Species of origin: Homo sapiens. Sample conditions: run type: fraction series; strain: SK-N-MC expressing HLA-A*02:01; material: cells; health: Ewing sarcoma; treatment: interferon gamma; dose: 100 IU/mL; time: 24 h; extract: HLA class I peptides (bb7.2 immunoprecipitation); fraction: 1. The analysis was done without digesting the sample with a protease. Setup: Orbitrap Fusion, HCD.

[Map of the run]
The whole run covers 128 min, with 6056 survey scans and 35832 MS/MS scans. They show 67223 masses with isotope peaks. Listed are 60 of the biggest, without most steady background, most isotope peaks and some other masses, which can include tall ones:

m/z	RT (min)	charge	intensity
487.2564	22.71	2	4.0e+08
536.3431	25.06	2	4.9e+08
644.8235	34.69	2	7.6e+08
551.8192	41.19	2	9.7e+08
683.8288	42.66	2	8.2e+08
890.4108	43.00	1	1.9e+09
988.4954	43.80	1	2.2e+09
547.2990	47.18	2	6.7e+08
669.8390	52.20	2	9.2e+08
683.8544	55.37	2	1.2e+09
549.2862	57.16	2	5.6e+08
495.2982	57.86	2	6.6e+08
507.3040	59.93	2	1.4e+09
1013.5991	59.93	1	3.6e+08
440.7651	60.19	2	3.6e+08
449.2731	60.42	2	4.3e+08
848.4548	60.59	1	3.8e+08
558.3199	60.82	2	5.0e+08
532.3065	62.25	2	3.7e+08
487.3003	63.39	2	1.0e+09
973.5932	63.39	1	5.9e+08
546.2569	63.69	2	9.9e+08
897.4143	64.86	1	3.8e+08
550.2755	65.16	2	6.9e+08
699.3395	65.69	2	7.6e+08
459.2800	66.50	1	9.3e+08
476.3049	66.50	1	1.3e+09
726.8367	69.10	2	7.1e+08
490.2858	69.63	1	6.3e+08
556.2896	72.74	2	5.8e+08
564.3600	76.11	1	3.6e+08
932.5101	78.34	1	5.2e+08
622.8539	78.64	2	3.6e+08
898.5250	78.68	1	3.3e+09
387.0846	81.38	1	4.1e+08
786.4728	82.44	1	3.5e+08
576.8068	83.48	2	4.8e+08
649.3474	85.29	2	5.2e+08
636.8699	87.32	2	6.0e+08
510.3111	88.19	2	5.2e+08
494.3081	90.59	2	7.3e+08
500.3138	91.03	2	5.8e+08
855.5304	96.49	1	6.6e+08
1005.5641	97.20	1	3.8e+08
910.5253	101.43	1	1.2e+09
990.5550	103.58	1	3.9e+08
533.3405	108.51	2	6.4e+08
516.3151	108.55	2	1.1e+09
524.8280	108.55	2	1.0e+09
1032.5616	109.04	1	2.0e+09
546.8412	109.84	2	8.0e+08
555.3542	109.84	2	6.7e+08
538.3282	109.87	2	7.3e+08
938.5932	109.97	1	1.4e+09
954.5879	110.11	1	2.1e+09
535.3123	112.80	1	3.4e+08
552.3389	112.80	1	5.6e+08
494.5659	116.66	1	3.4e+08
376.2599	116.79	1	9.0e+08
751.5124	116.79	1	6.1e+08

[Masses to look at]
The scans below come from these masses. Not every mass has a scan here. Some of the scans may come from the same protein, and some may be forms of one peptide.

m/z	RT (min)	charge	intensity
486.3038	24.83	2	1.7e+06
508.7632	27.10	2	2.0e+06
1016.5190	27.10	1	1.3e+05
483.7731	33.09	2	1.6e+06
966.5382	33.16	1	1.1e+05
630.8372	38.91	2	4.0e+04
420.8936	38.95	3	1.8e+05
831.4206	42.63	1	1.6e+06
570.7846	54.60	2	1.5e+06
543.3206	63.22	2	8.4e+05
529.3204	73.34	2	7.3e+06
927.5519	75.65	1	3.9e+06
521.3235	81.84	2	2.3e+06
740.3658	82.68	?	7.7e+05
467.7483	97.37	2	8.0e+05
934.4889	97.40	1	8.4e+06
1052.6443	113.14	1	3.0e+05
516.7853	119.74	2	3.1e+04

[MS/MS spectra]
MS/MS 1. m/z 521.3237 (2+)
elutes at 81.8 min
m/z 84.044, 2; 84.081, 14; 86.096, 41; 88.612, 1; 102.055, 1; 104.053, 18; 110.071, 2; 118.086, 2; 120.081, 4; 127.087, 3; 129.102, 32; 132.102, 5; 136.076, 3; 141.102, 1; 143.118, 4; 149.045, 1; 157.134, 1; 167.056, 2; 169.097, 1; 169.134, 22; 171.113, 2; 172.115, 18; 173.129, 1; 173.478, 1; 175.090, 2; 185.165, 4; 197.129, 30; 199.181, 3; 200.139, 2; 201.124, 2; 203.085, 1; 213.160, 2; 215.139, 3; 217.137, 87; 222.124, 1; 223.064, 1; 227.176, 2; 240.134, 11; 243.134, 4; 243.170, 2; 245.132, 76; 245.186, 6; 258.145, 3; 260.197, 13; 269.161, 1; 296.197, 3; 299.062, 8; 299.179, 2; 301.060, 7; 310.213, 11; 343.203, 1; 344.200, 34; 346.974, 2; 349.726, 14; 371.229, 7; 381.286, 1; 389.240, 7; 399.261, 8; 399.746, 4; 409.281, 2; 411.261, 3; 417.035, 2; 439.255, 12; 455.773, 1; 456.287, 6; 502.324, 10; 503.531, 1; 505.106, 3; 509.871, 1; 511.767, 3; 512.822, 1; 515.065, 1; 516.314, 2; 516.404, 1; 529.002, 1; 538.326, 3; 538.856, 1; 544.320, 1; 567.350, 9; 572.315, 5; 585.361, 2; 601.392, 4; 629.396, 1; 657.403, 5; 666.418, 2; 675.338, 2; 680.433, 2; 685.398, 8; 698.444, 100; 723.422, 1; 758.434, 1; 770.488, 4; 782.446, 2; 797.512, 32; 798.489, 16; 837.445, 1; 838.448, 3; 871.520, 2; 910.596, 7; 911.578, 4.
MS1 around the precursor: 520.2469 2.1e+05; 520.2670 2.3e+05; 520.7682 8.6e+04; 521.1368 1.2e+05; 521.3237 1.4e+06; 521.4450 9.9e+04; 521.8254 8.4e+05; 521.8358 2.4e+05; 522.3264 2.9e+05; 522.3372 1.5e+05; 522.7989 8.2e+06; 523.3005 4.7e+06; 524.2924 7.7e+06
Proposed peptide: MLVPVIEKL [99%]
Source protein: WD repeat-containing protein 3 (WDR3, Q9UNX4)
Interpreted peaks:
  132.102 y1
  260.197 y2
  389.240 y3
  502.324 y4
  601.392 y5
  698.444 y6
  349.726 y6^2
  797.512 y7
  399.261 y7^2
  910.596 y8
  245.132 b2
  344.200 b3
  782.446 b7
  455.773 b8^2
  243.170 y2-NH3
  371.229 y3-H2O
  680.433 y6-H2O
  217.137 a2
  169.134 int. VP-CO
  185.165 int. LV-CO
  197.129 int. VP
  213.160 int. LV
  215.139 int. IE-CO
  240.134 int. EK-H2O
  243.134 int. IE
  258.145 int. EK
  296.197 int. VPV
  310.213 int. LVP
  409.281 int. LVPV
  439.255 int. PVIE
  567.350 int. PVIEK
  84.044 imm E-H2O
  84.081 imm K-NH3
  86.096 imm L/I
  102.055 imm E
  104.053 imm M

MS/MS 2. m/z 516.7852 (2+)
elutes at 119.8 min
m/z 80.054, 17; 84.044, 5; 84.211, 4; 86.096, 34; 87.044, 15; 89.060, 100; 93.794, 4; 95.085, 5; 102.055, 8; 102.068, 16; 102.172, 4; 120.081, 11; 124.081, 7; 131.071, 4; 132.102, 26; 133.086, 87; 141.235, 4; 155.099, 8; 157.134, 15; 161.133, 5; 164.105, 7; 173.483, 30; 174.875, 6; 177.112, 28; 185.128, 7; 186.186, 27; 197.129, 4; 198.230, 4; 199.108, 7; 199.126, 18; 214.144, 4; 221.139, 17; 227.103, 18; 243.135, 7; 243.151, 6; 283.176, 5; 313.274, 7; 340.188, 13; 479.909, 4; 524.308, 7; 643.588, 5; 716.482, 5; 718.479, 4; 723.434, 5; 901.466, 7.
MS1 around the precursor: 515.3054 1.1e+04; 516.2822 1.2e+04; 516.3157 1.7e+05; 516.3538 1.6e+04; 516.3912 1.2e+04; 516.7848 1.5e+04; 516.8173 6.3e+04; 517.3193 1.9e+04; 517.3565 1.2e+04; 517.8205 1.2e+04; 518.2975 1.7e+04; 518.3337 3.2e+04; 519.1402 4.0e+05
Proposed peptide: unassigned

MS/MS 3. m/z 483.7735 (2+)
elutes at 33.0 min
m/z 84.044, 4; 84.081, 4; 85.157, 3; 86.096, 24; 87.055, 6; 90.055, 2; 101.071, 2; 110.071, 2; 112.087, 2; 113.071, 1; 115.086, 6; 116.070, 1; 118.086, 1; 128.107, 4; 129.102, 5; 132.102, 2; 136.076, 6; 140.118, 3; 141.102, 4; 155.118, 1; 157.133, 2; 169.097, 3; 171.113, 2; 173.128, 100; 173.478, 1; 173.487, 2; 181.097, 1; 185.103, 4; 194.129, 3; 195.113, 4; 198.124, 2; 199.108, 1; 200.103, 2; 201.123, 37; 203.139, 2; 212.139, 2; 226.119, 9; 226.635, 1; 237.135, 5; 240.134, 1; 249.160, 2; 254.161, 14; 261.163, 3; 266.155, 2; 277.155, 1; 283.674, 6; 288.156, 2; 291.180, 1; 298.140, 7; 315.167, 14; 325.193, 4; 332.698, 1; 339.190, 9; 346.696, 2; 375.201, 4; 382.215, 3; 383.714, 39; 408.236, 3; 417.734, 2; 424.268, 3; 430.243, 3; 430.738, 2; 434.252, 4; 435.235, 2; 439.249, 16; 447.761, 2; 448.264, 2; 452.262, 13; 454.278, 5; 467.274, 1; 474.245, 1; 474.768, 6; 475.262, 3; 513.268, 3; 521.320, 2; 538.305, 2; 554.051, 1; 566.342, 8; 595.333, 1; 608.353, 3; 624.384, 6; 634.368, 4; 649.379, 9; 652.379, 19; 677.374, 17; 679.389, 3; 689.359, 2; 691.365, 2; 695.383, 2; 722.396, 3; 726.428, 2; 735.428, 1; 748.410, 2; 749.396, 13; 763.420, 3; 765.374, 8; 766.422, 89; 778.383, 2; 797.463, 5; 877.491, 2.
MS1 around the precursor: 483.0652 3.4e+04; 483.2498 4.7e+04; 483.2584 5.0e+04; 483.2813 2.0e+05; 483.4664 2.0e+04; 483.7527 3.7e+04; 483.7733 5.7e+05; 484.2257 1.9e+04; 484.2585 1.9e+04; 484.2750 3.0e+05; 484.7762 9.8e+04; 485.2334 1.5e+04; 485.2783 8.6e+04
Proposed peptide: SLPRPTPQA [85%] / other [15%]
Source protein: Disabled homolog 2 (DAB2, P98082)
Interpreted peaks:
  90.055 y1
  315.167 y3
  513.268 y5
  766.422 y7
  383.714 y7^2
  201.123 b2
  454.278 b4
  652.379 b6
  877.491 b8
  439.249 b8^2
  200.103 y2-H2O
  298.140 y3-NH3
  748.410 y7-H2O
  749.396 y7-NH3
  375.201 y7-NH3^2
  634.368 b6-H2O
  430.243 b8-H2O^2
  430.738 b8-NH3^2
  173.128 a2
  624.384 a6
  474.768 prec-H2O^2
  475.262 prec-NH3^2
  171.113 int. PT-CO
  181.097 int. PT-H2O
  198.124 int. PQ-CO
  199.108 int. PT
  226.119 int. PQ
  254.161 int. PR
  452.262 int. PRPT
  677.374 int. PRPTPQ
  84.044 imm Q-NH3
  86.096 imm L/I
  101.071 imm Q
  112.087 imm R-NH3

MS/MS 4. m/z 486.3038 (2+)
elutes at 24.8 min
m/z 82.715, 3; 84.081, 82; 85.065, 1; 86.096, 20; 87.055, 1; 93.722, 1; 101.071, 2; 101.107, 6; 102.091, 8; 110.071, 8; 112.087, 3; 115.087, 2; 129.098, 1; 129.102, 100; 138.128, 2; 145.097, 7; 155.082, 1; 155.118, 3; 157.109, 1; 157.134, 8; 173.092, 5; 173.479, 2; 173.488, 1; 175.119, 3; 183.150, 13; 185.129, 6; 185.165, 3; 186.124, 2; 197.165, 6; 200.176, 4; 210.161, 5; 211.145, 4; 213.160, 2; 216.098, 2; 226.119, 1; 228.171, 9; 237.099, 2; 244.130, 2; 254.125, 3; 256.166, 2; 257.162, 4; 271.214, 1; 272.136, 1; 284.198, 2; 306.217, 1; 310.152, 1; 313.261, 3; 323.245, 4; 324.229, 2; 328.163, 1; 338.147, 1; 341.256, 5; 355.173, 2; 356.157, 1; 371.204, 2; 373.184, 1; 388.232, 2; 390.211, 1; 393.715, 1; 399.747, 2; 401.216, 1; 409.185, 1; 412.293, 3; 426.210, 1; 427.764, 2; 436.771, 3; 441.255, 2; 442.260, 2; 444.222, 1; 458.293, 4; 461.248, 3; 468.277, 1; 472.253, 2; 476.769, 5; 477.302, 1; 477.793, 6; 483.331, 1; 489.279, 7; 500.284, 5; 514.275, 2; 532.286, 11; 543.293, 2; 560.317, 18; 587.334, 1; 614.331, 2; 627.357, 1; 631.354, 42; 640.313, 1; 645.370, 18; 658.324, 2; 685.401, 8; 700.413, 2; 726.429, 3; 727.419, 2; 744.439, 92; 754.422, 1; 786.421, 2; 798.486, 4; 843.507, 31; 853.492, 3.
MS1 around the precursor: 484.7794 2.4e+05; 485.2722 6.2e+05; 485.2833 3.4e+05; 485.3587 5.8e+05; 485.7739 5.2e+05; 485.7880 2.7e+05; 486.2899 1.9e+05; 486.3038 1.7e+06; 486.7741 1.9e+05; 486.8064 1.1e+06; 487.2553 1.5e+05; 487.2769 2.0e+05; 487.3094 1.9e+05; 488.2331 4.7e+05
Proposed peptide: KVIAATNRV [99%]
Source protein: 26S proteasome regulatory subunit 6A (PSMC3, P17980)
Interpreted peaks:
  388.232 y3
  489.279 y4
  560.317 y5
  631.354 y6
  744.439 y7
  843.507 y8
  228.171 b2
  341.256 b3
  412.293 b4
  483.331 b5
  427.764 b8^2
  257.162 y2-NH3
  371.204 y3-NH3
  472.253 y4-NH3
  543.293 y5-NH3
  614.331 y6-NH3
  726.429 y7-H2O
  210.161 b2-H2O
  211.145 b2-NH3
  323.245 b3-H2O
  324.229 b3-NH3
  101.107 a1
  200.176 a2
  313.261 a3
  477.302 prec-H2O^2
  477.793 prec-NH3^2
  145.097 int. AT-CO
  155.082 int. AT-H2O
  157.134 int. IA-CO
  173.092 int. AT
  185.129 int. IA
  185.165 int. VI-CO
  213.160 int. VI
  216.098 int. TN
  226.119 int. AAT-H2O
  244.130 int. AAT
  256.166 int. IAA
  284.198 int. VIA
  84.081 imm K-NH3
  86.096 imm L/I
  87.055 imm N
  112.087 imm R-NH3

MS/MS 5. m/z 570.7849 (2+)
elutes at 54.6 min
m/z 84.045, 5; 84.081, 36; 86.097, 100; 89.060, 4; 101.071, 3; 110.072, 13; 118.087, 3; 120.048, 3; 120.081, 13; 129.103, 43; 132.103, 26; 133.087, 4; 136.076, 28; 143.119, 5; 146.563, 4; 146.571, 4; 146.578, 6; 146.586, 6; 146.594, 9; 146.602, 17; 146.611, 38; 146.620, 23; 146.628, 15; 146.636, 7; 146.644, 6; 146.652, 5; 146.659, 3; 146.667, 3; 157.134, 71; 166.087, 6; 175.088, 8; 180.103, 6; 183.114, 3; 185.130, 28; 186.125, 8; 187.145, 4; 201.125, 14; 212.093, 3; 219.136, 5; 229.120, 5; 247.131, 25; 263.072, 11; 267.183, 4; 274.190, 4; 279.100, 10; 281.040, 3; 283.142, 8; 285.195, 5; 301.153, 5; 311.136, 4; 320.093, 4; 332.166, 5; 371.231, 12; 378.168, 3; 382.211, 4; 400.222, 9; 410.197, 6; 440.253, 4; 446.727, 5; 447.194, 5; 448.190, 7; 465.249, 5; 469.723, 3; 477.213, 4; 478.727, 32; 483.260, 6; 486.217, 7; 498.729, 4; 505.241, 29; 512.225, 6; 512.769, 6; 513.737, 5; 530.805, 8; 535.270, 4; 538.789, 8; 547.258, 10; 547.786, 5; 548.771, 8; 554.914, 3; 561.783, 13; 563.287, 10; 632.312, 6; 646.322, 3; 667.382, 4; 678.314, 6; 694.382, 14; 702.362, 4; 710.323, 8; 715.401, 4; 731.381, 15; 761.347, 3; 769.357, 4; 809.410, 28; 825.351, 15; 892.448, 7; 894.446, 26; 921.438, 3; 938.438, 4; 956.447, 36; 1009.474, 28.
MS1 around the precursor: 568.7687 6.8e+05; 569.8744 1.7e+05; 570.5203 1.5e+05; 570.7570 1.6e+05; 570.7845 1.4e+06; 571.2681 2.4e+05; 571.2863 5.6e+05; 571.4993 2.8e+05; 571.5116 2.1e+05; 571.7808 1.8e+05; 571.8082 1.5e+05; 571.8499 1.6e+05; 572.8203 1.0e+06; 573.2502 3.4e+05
Proposed peptide: ALM[Oxidation]DGKVYDI [99%]
Source protein: DnaJ homolog subfamily C member 14 (DNAJC14, Q6Y2X3)
Interpreted peaks:
  132.103 y1
  247.131 y2
  410.197 y3
  694.382 y6
  809.410 y7
  956.447 y8
  478.727 y8^2
  535.270 y9^2
  185.130 b2
  332.166 b3
  447.194 b4
  632.312 b6
  731.381 b7
  894.446 b8
  1009.474 b9
  505.241 b9^2
  229.120 y2-H2O
  892.448 y8-CH4SO
  938.438 y8-H2O
  446.727 y8-CH4SO^2
  469.723 y8-H2O^2
  667.382 b7-CH4SO
  157.134 a2
  538.789 prec-CH4SO^2
  561.783 prec-H2O^2
  186.125 int. GK
  263.072 int. M[Oxidation]D
  279.100 int. YD
  285.195 int. GKV
  301.153 int. DGK
  320.093 int. M[Oxidation]DG
  378.168 int. VYD
  400.222 int. DGKV
  448.190 int. M[Oxidation]DGK
  84.081 imm K-NH3
  86.097 imm L/I
  136.076 imm Y

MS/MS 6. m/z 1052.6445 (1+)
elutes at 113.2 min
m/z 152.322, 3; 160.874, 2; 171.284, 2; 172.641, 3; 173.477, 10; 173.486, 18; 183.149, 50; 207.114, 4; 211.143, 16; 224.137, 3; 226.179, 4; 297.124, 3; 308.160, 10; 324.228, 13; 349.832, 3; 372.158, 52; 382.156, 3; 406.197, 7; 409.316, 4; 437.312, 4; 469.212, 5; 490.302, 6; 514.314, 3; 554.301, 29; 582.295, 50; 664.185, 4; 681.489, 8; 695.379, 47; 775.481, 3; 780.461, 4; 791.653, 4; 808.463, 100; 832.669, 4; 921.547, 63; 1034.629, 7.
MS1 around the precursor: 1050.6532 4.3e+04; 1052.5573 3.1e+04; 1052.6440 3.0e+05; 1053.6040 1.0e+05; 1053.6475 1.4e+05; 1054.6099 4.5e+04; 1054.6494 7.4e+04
Proposed peptide: [Gln->pyro-Glu]-QLM[Oxidation]PILILI [99%]
Source protein: DnaJ homolog subfamily B member 12 (DNAJB12, Q9NXW2)
Interpreted peaks:
  681.489 y6
  372.158 b3
  469.212 b4
  582.295 b5
  695.379 b6
  808.463 b7
  921.547 b8
  308.160 b3-CH4SO
  554.301 a5
  1034.629 prec-H2O
  183.149 int. PI-CO
  211.143 int. PI
  324.228 int. PIL
  437.312 int. PILI

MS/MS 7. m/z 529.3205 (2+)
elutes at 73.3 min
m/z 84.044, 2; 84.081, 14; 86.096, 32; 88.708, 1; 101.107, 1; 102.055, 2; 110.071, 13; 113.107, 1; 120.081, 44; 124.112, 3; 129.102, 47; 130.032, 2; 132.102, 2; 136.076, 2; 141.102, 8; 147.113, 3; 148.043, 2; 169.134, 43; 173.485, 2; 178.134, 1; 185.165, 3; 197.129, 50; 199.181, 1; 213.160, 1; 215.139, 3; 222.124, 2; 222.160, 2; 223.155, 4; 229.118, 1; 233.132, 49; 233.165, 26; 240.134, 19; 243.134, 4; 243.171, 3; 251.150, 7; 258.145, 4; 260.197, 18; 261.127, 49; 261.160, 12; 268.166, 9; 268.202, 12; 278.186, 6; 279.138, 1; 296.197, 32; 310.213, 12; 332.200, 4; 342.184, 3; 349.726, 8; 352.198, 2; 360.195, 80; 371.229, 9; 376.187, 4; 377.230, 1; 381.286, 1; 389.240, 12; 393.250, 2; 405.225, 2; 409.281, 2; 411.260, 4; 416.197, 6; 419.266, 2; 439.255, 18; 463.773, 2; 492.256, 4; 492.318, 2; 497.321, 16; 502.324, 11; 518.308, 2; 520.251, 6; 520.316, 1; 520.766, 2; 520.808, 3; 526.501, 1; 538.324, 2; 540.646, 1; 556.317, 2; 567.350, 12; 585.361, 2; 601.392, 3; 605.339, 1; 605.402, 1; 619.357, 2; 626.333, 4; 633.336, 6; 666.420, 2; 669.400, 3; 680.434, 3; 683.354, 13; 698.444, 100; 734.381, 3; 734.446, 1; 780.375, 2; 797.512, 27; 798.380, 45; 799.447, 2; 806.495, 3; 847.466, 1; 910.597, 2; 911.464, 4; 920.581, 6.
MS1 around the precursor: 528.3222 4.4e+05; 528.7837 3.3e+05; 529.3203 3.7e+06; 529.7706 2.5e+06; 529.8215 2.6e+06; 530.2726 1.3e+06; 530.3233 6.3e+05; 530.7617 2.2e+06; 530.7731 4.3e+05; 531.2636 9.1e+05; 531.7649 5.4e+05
Against scan 1, this peptide measures about 15.99 Da heavier. Shared peaks include that scan's y2, y3, y4, y5, y6, y6^2, y7 and y8. Shifted by that mass, divided by the ion's charge: that scan's b2 to 261.127, b3 to 360.195, b8^2 to 463.773.
Proposed peptide: M[Oxidation]LVPVIEKL [99%]
Source protein: WD repeat-containing protein 3 (WDR3, Q9UNX4)
Interpreted peaks:
  132.102 y1
  260.197 y2
  389.240 y3
  502.324 y4
  601.392 y5
  698.444 y6
  349.726 y6^2
  797.512 y7
  910.597 y8
  261.127 b2
  360.195 b3
  556.317 b5
  669.400 b6
  463.773 b8^2
  243.171 y2-NH3
  371.229 y3-H2O
  680.434 y6-H2O
  197.129 b2-CH4SO
  296.197 b3-CH4SO
  342.184 b3-H2O
  393.250 b4-CH4SO
  492.318 b5-CH4SO
  605.402 b6-CH4SO
  734.446 b7-CH4SO
  233.132 a2
  332.200 a3
  497.321 prec-CH4SO^2
  520.316 prec-H2O^2
  520.808 prec-NH3^2
  185.165 int. LV-CO
  213.160 int. LV
  215.139 int. IE-CO
  240.134 int. EK-H2O
  243.134 int. IE
  258.145 int. EK
  310.213 int. LVP
  409.281 int. LVPV
  439.255 int. PVIE
  567.350 int. PVIEK
  84.044 imm E-H2O
  84.081 imm K-NH3
  86.096 imm L/I
  101.107 imm K
  102.055 imm E

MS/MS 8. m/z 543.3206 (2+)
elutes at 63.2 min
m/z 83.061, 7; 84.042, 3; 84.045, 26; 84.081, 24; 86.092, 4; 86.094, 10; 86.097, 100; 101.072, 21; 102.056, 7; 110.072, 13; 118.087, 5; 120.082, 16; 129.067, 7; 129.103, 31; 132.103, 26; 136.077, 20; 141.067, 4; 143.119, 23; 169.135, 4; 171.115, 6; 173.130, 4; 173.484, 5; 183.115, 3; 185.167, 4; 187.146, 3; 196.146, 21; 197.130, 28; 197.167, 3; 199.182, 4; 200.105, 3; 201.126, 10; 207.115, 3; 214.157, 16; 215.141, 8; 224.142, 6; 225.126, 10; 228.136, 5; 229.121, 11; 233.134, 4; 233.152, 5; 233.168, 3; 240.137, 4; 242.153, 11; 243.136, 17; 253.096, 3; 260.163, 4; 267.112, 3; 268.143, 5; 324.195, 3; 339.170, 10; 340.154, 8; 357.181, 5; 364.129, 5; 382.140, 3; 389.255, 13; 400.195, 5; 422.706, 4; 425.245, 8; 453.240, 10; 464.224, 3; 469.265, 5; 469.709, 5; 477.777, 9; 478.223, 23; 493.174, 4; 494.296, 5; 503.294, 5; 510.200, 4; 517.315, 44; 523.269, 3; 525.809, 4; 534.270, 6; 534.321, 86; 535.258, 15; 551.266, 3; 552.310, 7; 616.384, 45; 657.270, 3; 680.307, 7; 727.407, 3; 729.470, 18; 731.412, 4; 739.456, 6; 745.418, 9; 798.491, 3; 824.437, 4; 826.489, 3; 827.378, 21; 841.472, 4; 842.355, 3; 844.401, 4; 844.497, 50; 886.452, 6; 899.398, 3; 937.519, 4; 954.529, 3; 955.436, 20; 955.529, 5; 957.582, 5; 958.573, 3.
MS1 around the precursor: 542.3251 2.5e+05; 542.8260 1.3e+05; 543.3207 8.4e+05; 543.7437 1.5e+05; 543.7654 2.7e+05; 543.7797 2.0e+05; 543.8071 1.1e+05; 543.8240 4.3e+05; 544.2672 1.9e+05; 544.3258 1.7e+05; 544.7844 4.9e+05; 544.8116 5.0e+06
Proposed peptide: QLDLVQRTL [99%]
Source protein: Zinc finger protein 606 (ZNF606, Q8WXB4)
Interpreted peaks:
  132.103 y1
  233.152 y2
  389.255 y3
  517.315 y4
  616.384 y5
  729.470 y6
  844.497 y7
  957.582 y8
  242.153 b2
  357.181 b3
  477.777 b8^2
  215.141 y2-H2O
  826.489 y7-H2O
  224.142 b2-H2O
  225.126 b2-NH3
  339.170 b3-H2O
  340.154 b3-NH3
  453.240 b4-NH3
  552.310 b5-NH3
  937.519 b8-NH3
  469.265 b8-NH3^2
  101.072 a1
  214.157 a2
  534.321 prec-H2O^2
  201.126 int. LD-CO
  228.136 int. VQ
  229.121 int. LD
  84.045 imm Q-NH3
  86.097 imm L/I
Probably mixed in: GLQDHEFQI, 2+, precursor 543.77. Ions: b2 171.115, y2 260.163, b5 551.266, b6 680.307, b7 827.378, b8 955.436

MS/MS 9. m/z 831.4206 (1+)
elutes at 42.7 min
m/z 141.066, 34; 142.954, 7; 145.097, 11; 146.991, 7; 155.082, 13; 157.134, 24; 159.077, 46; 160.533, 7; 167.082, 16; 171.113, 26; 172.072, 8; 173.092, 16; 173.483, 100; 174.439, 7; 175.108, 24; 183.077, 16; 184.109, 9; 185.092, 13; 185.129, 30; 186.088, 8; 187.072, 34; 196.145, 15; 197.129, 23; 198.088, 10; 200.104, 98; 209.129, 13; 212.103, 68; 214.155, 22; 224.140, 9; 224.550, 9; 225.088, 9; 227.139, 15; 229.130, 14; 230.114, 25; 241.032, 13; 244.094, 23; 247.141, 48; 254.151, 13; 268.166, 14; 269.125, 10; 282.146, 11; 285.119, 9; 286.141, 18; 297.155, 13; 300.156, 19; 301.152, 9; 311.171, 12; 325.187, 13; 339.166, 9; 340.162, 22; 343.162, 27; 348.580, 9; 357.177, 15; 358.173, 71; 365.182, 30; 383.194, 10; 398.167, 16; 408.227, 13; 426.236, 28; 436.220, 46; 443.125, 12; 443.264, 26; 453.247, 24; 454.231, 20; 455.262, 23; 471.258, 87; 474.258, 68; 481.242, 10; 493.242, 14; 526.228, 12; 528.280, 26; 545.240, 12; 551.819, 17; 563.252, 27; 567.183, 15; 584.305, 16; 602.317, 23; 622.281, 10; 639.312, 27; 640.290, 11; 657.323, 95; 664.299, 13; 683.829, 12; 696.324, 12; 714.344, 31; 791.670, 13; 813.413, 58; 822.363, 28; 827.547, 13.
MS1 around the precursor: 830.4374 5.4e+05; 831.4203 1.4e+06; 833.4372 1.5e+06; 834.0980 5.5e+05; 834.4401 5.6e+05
Proposed peptide: GTAQIGEGV [99%]
Source protein: Exosome complex component RRP45 (EXOSC9, Q06265)
Interpreted peaks:
  175.108 y2
  474.258 y5
  602.317 y6
  159.077 b2
  230.114 b3
  358.173 b4
  471.258 b5
  528.280 b6
  657.323 b7
  714.344 b8
  286.141 y3-H2O
  343.162 y4-H2O
  584.305 y6-H2O
  340.162 b4-H2O
  453.247 b5-H2O
  454.231 b5-NH3
  639.312 b7-H2O
  640.290 b7-NH3
  443.264 a5
  813.413 prec-H2O
  244.094 int. GEG
  282.146 int. IGE-H2O
  300.156 int. IGE
  301.152 int. TAQ
  357.177 int. IGEG

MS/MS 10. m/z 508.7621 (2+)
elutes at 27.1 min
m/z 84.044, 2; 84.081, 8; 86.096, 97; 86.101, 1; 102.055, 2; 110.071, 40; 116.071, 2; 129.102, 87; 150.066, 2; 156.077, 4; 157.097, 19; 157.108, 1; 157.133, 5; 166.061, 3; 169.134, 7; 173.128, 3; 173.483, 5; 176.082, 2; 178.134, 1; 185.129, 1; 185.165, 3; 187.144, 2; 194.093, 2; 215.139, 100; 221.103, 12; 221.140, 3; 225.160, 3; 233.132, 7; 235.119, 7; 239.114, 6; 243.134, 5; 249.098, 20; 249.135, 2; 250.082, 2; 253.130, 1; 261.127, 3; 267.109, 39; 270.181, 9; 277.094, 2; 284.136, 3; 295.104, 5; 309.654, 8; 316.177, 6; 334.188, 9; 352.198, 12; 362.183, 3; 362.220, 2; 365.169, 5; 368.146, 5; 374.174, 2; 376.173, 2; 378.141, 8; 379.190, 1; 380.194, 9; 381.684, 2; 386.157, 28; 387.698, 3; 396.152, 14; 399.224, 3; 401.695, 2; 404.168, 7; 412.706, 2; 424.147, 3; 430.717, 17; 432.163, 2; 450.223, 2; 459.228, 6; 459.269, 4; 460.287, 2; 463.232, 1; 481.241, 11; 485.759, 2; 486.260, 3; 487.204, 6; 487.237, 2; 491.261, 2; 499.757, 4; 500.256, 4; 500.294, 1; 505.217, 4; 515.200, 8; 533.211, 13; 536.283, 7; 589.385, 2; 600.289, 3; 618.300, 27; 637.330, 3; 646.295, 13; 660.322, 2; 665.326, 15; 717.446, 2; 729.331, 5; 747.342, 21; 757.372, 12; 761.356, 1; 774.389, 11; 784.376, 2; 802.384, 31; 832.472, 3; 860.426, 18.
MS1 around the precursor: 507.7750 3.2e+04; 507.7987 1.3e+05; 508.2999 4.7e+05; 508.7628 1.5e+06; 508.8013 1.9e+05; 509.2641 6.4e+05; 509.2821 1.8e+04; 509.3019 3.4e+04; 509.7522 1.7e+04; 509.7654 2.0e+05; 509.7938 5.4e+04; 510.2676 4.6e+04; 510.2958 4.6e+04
Proposed peptide: GVIEHEHPV [99%]
Source protein: Disabled homolog 2 (DAB2, P98082)
Interpreted peaks:
  215.139 y2
  352.198 y3
  481.241 y4
  618.300 y5
  309.654 y5^2
  747.342 y6
  374.174 y6^2
  860.426 y7
  430.717 y7^2
  157.097 b2
  270.181 b3
  399.224 b4
  536.283 b5
  665.326 b6
  802.384 b7
  401.695 b7^2
  450.223 b8^2
  334.188 y3-H2O
  463.232 y4-H2O
  600.289 y5-H2O
  729.331 y6-H2O
  365.169 y6-H2O^2
  784.376 b7-H2O
  129.102 a2
  637.330 a6
  774.389 a7
  499.757 prec-H2O^2
  235.119 int. HP
  239.114 int. EH-CO
  243.134 int. IE
  249.098 int. EH-H2O
  267.109 int. EH
  362.183 int. IEH-H2O
  378.141 int. EHE-H2O
  380.194 int. IEH
  386.157 int. HEH-H2O
  396.152 int. EHE
  404.168 int. HEH
  533.211 int. EHEH
  84.044 imm E-H2O
  86.096 imm L/I
  102.055 imm E
  110.071 imm H
  500.256 prec-H2O^2 13C

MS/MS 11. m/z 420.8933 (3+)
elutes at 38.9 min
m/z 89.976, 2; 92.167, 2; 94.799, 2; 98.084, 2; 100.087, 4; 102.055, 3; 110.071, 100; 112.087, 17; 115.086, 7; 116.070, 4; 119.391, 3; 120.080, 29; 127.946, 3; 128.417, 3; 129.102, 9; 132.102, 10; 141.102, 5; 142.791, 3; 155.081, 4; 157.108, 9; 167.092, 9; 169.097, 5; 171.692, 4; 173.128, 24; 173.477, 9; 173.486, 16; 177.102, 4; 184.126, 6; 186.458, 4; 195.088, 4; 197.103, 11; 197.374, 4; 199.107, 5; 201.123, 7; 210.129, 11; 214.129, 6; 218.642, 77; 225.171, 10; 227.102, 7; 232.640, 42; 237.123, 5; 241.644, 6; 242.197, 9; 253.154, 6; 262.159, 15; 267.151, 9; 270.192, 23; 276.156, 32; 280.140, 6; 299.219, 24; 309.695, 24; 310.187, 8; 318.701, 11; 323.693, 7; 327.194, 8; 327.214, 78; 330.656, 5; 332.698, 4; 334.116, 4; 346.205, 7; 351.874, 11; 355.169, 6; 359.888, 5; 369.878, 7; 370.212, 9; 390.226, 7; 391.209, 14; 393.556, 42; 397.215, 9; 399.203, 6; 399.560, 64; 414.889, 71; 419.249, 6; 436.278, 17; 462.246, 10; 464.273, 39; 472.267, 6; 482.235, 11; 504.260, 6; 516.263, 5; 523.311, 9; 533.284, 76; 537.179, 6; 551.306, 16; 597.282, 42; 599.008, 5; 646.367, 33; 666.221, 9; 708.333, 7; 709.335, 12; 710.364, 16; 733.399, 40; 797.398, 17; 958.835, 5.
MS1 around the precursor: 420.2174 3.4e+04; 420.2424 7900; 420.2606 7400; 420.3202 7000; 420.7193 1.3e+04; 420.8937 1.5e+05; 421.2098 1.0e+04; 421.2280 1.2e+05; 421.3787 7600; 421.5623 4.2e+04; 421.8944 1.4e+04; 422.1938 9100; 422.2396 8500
Proposed peptide: RLGHSIGRM[Oxidation]FA [99%]
Source protein: Ribosome production factor 1 (RPF1, Q9H9Y2)
Interpreted peaks:
  237.123 y2
  597.282 y5
  710.364 y6
  797.398 y7
  399.203 y7^2
  270.192 b2
  327.214 b3
  464.273 b4
  232.640 b4^2
  551.306 b5
  276.156 b5^2
  332.698 b6^2
  533.284 y5-CH4SO
  646.367 y6-CH4SO
  733.399 y7-CH4SO
  310.187 b3-NH3
  267.151 b5-H2O^2
  323.693 b6-H2O^2
  504.260 b9-NH3^2
  242.197 a2
  299.219 a3
  436.278 a4
  523.311 a5
  399.560 prec-CH4SO^3
  414.889 prec-H2O^3
  167.092 int. GH-CO
  173.128 int. SI-CO
  195.088 int. GH
  201.123 int. SI
  214.129 int. GR
  110.071 imm H
  112.087 imm R-NH3
  120.080 imm F

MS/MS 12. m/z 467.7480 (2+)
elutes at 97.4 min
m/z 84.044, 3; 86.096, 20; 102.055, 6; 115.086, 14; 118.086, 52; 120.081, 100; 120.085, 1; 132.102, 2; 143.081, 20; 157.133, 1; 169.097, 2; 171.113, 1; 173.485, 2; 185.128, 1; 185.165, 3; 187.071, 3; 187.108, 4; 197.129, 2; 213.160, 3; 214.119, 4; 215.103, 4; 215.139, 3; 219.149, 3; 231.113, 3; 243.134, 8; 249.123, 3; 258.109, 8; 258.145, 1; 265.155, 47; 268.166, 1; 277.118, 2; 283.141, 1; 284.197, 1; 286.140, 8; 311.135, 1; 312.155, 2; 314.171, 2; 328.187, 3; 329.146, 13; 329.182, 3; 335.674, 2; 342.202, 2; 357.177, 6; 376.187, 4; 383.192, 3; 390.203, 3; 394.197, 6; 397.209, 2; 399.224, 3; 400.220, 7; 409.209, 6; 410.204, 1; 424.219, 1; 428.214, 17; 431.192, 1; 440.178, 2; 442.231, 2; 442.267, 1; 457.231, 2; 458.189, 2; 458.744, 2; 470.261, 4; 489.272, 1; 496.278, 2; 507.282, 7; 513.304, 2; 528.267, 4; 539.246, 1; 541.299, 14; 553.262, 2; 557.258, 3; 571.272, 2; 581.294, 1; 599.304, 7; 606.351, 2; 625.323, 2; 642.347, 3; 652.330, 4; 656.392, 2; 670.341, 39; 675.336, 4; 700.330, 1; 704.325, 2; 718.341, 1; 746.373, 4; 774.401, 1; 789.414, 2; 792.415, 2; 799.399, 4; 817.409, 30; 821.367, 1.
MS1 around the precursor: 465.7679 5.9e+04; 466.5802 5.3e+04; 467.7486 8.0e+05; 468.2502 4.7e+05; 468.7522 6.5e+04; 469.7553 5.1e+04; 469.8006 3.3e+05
Proposed peptide: AAADVLEFV [99%]
Source protein: Coatomer subunit beta (COPB1, P53618)
Interpreted peaks:
  118.086 y1
  265.155 y2
  394.197 y3
  507.282 y4
  606.351 y5
  792.415 y7
  143.081 b2
  214.119 b3
  329.146 b4
  428.214 b5
  541.299 b6
  670.341 b7
  817.409 b8
  376.187 y3-H2O
  489.272 y4-H2O
  774.401 y7-H2O
  311.135 b4-H2O
  410.204 b5-H2O
  652.330 b7-H2O
  799.399 b8-H2O
  115.086 a2
  400.220 a5
  513.304 a6
  642.347 a7
  789.414 a8
  458.744 prec-H2O^2
  185.165 int. VL-CO
  187.071 int. AD
  187.108 int. DV-CO
  213.160 int. VL
  215.103 int. DV
  215.139 int. LE-CO
  243.134 int. LE
  249.123 int. EF-CO
  258.109 int. AAD
  277.118 int. EF
  286.140 int. ADV
  328.187 int. DVL
  342.202 int. VLE
  357.177 int. AADV
  390.203 int. LEF
  399.224 int. ADVL
  457.231 int. DVLE
  84.044 imm E-H2O
  86.096 imm L/I
  102.055 imm E
  120.081 imm F

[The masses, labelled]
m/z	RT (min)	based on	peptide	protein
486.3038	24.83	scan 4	KVIAATNRV	PSMC3
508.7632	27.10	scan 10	GVIEHEHPV	DAB2
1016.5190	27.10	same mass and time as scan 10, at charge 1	GVIEHEHPV	DAB2
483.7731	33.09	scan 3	SLPRPTPQA	DAB2
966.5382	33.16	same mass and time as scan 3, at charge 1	SLPRPTPQA	DAB2
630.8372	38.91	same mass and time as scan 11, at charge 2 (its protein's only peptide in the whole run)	RLGHSIGRM[Oxidation]FA	RPF1 (rests on one peptide)
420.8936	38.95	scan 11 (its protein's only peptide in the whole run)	RLGHSIGRM[Oxidation]FA	RPF1 (rests on one peptide)
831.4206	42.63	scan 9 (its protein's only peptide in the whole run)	GTAQIGEGV	EXOSC9 (rests on one peptide)
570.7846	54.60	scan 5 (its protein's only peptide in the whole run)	ALM[Oxidation]DGKVYDI	DNAJC14 (rests on one peptide)
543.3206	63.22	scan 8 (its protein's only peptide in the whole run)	QLDLVQRTL	ZNF606 (rests on one peptide)
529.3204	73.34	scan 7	M[Oxidation]LVPVIEKL	WDR3
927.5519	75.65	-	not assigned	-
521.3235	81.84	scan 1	MLVPVIEKL	WDR3
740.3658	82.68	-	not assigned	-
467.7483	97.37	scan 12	AAADVLEFV	COPB1
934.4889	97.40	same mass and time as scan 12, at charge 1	AAADVLEFV	COPB1
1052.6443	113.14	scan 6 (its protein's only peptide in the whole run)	[Gln->pyro-Glu]-QLM[Oxidation]PILILI	DNAJB12 (rests on one peptide)
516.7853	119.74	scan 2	not assigned	-

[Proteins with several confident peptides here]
- Scans 3 and 10: 2 peptides of Disabled homolog 2 (DAB2, P98082). These scans cover residues 110-118 and 264-272 of its 770 residues.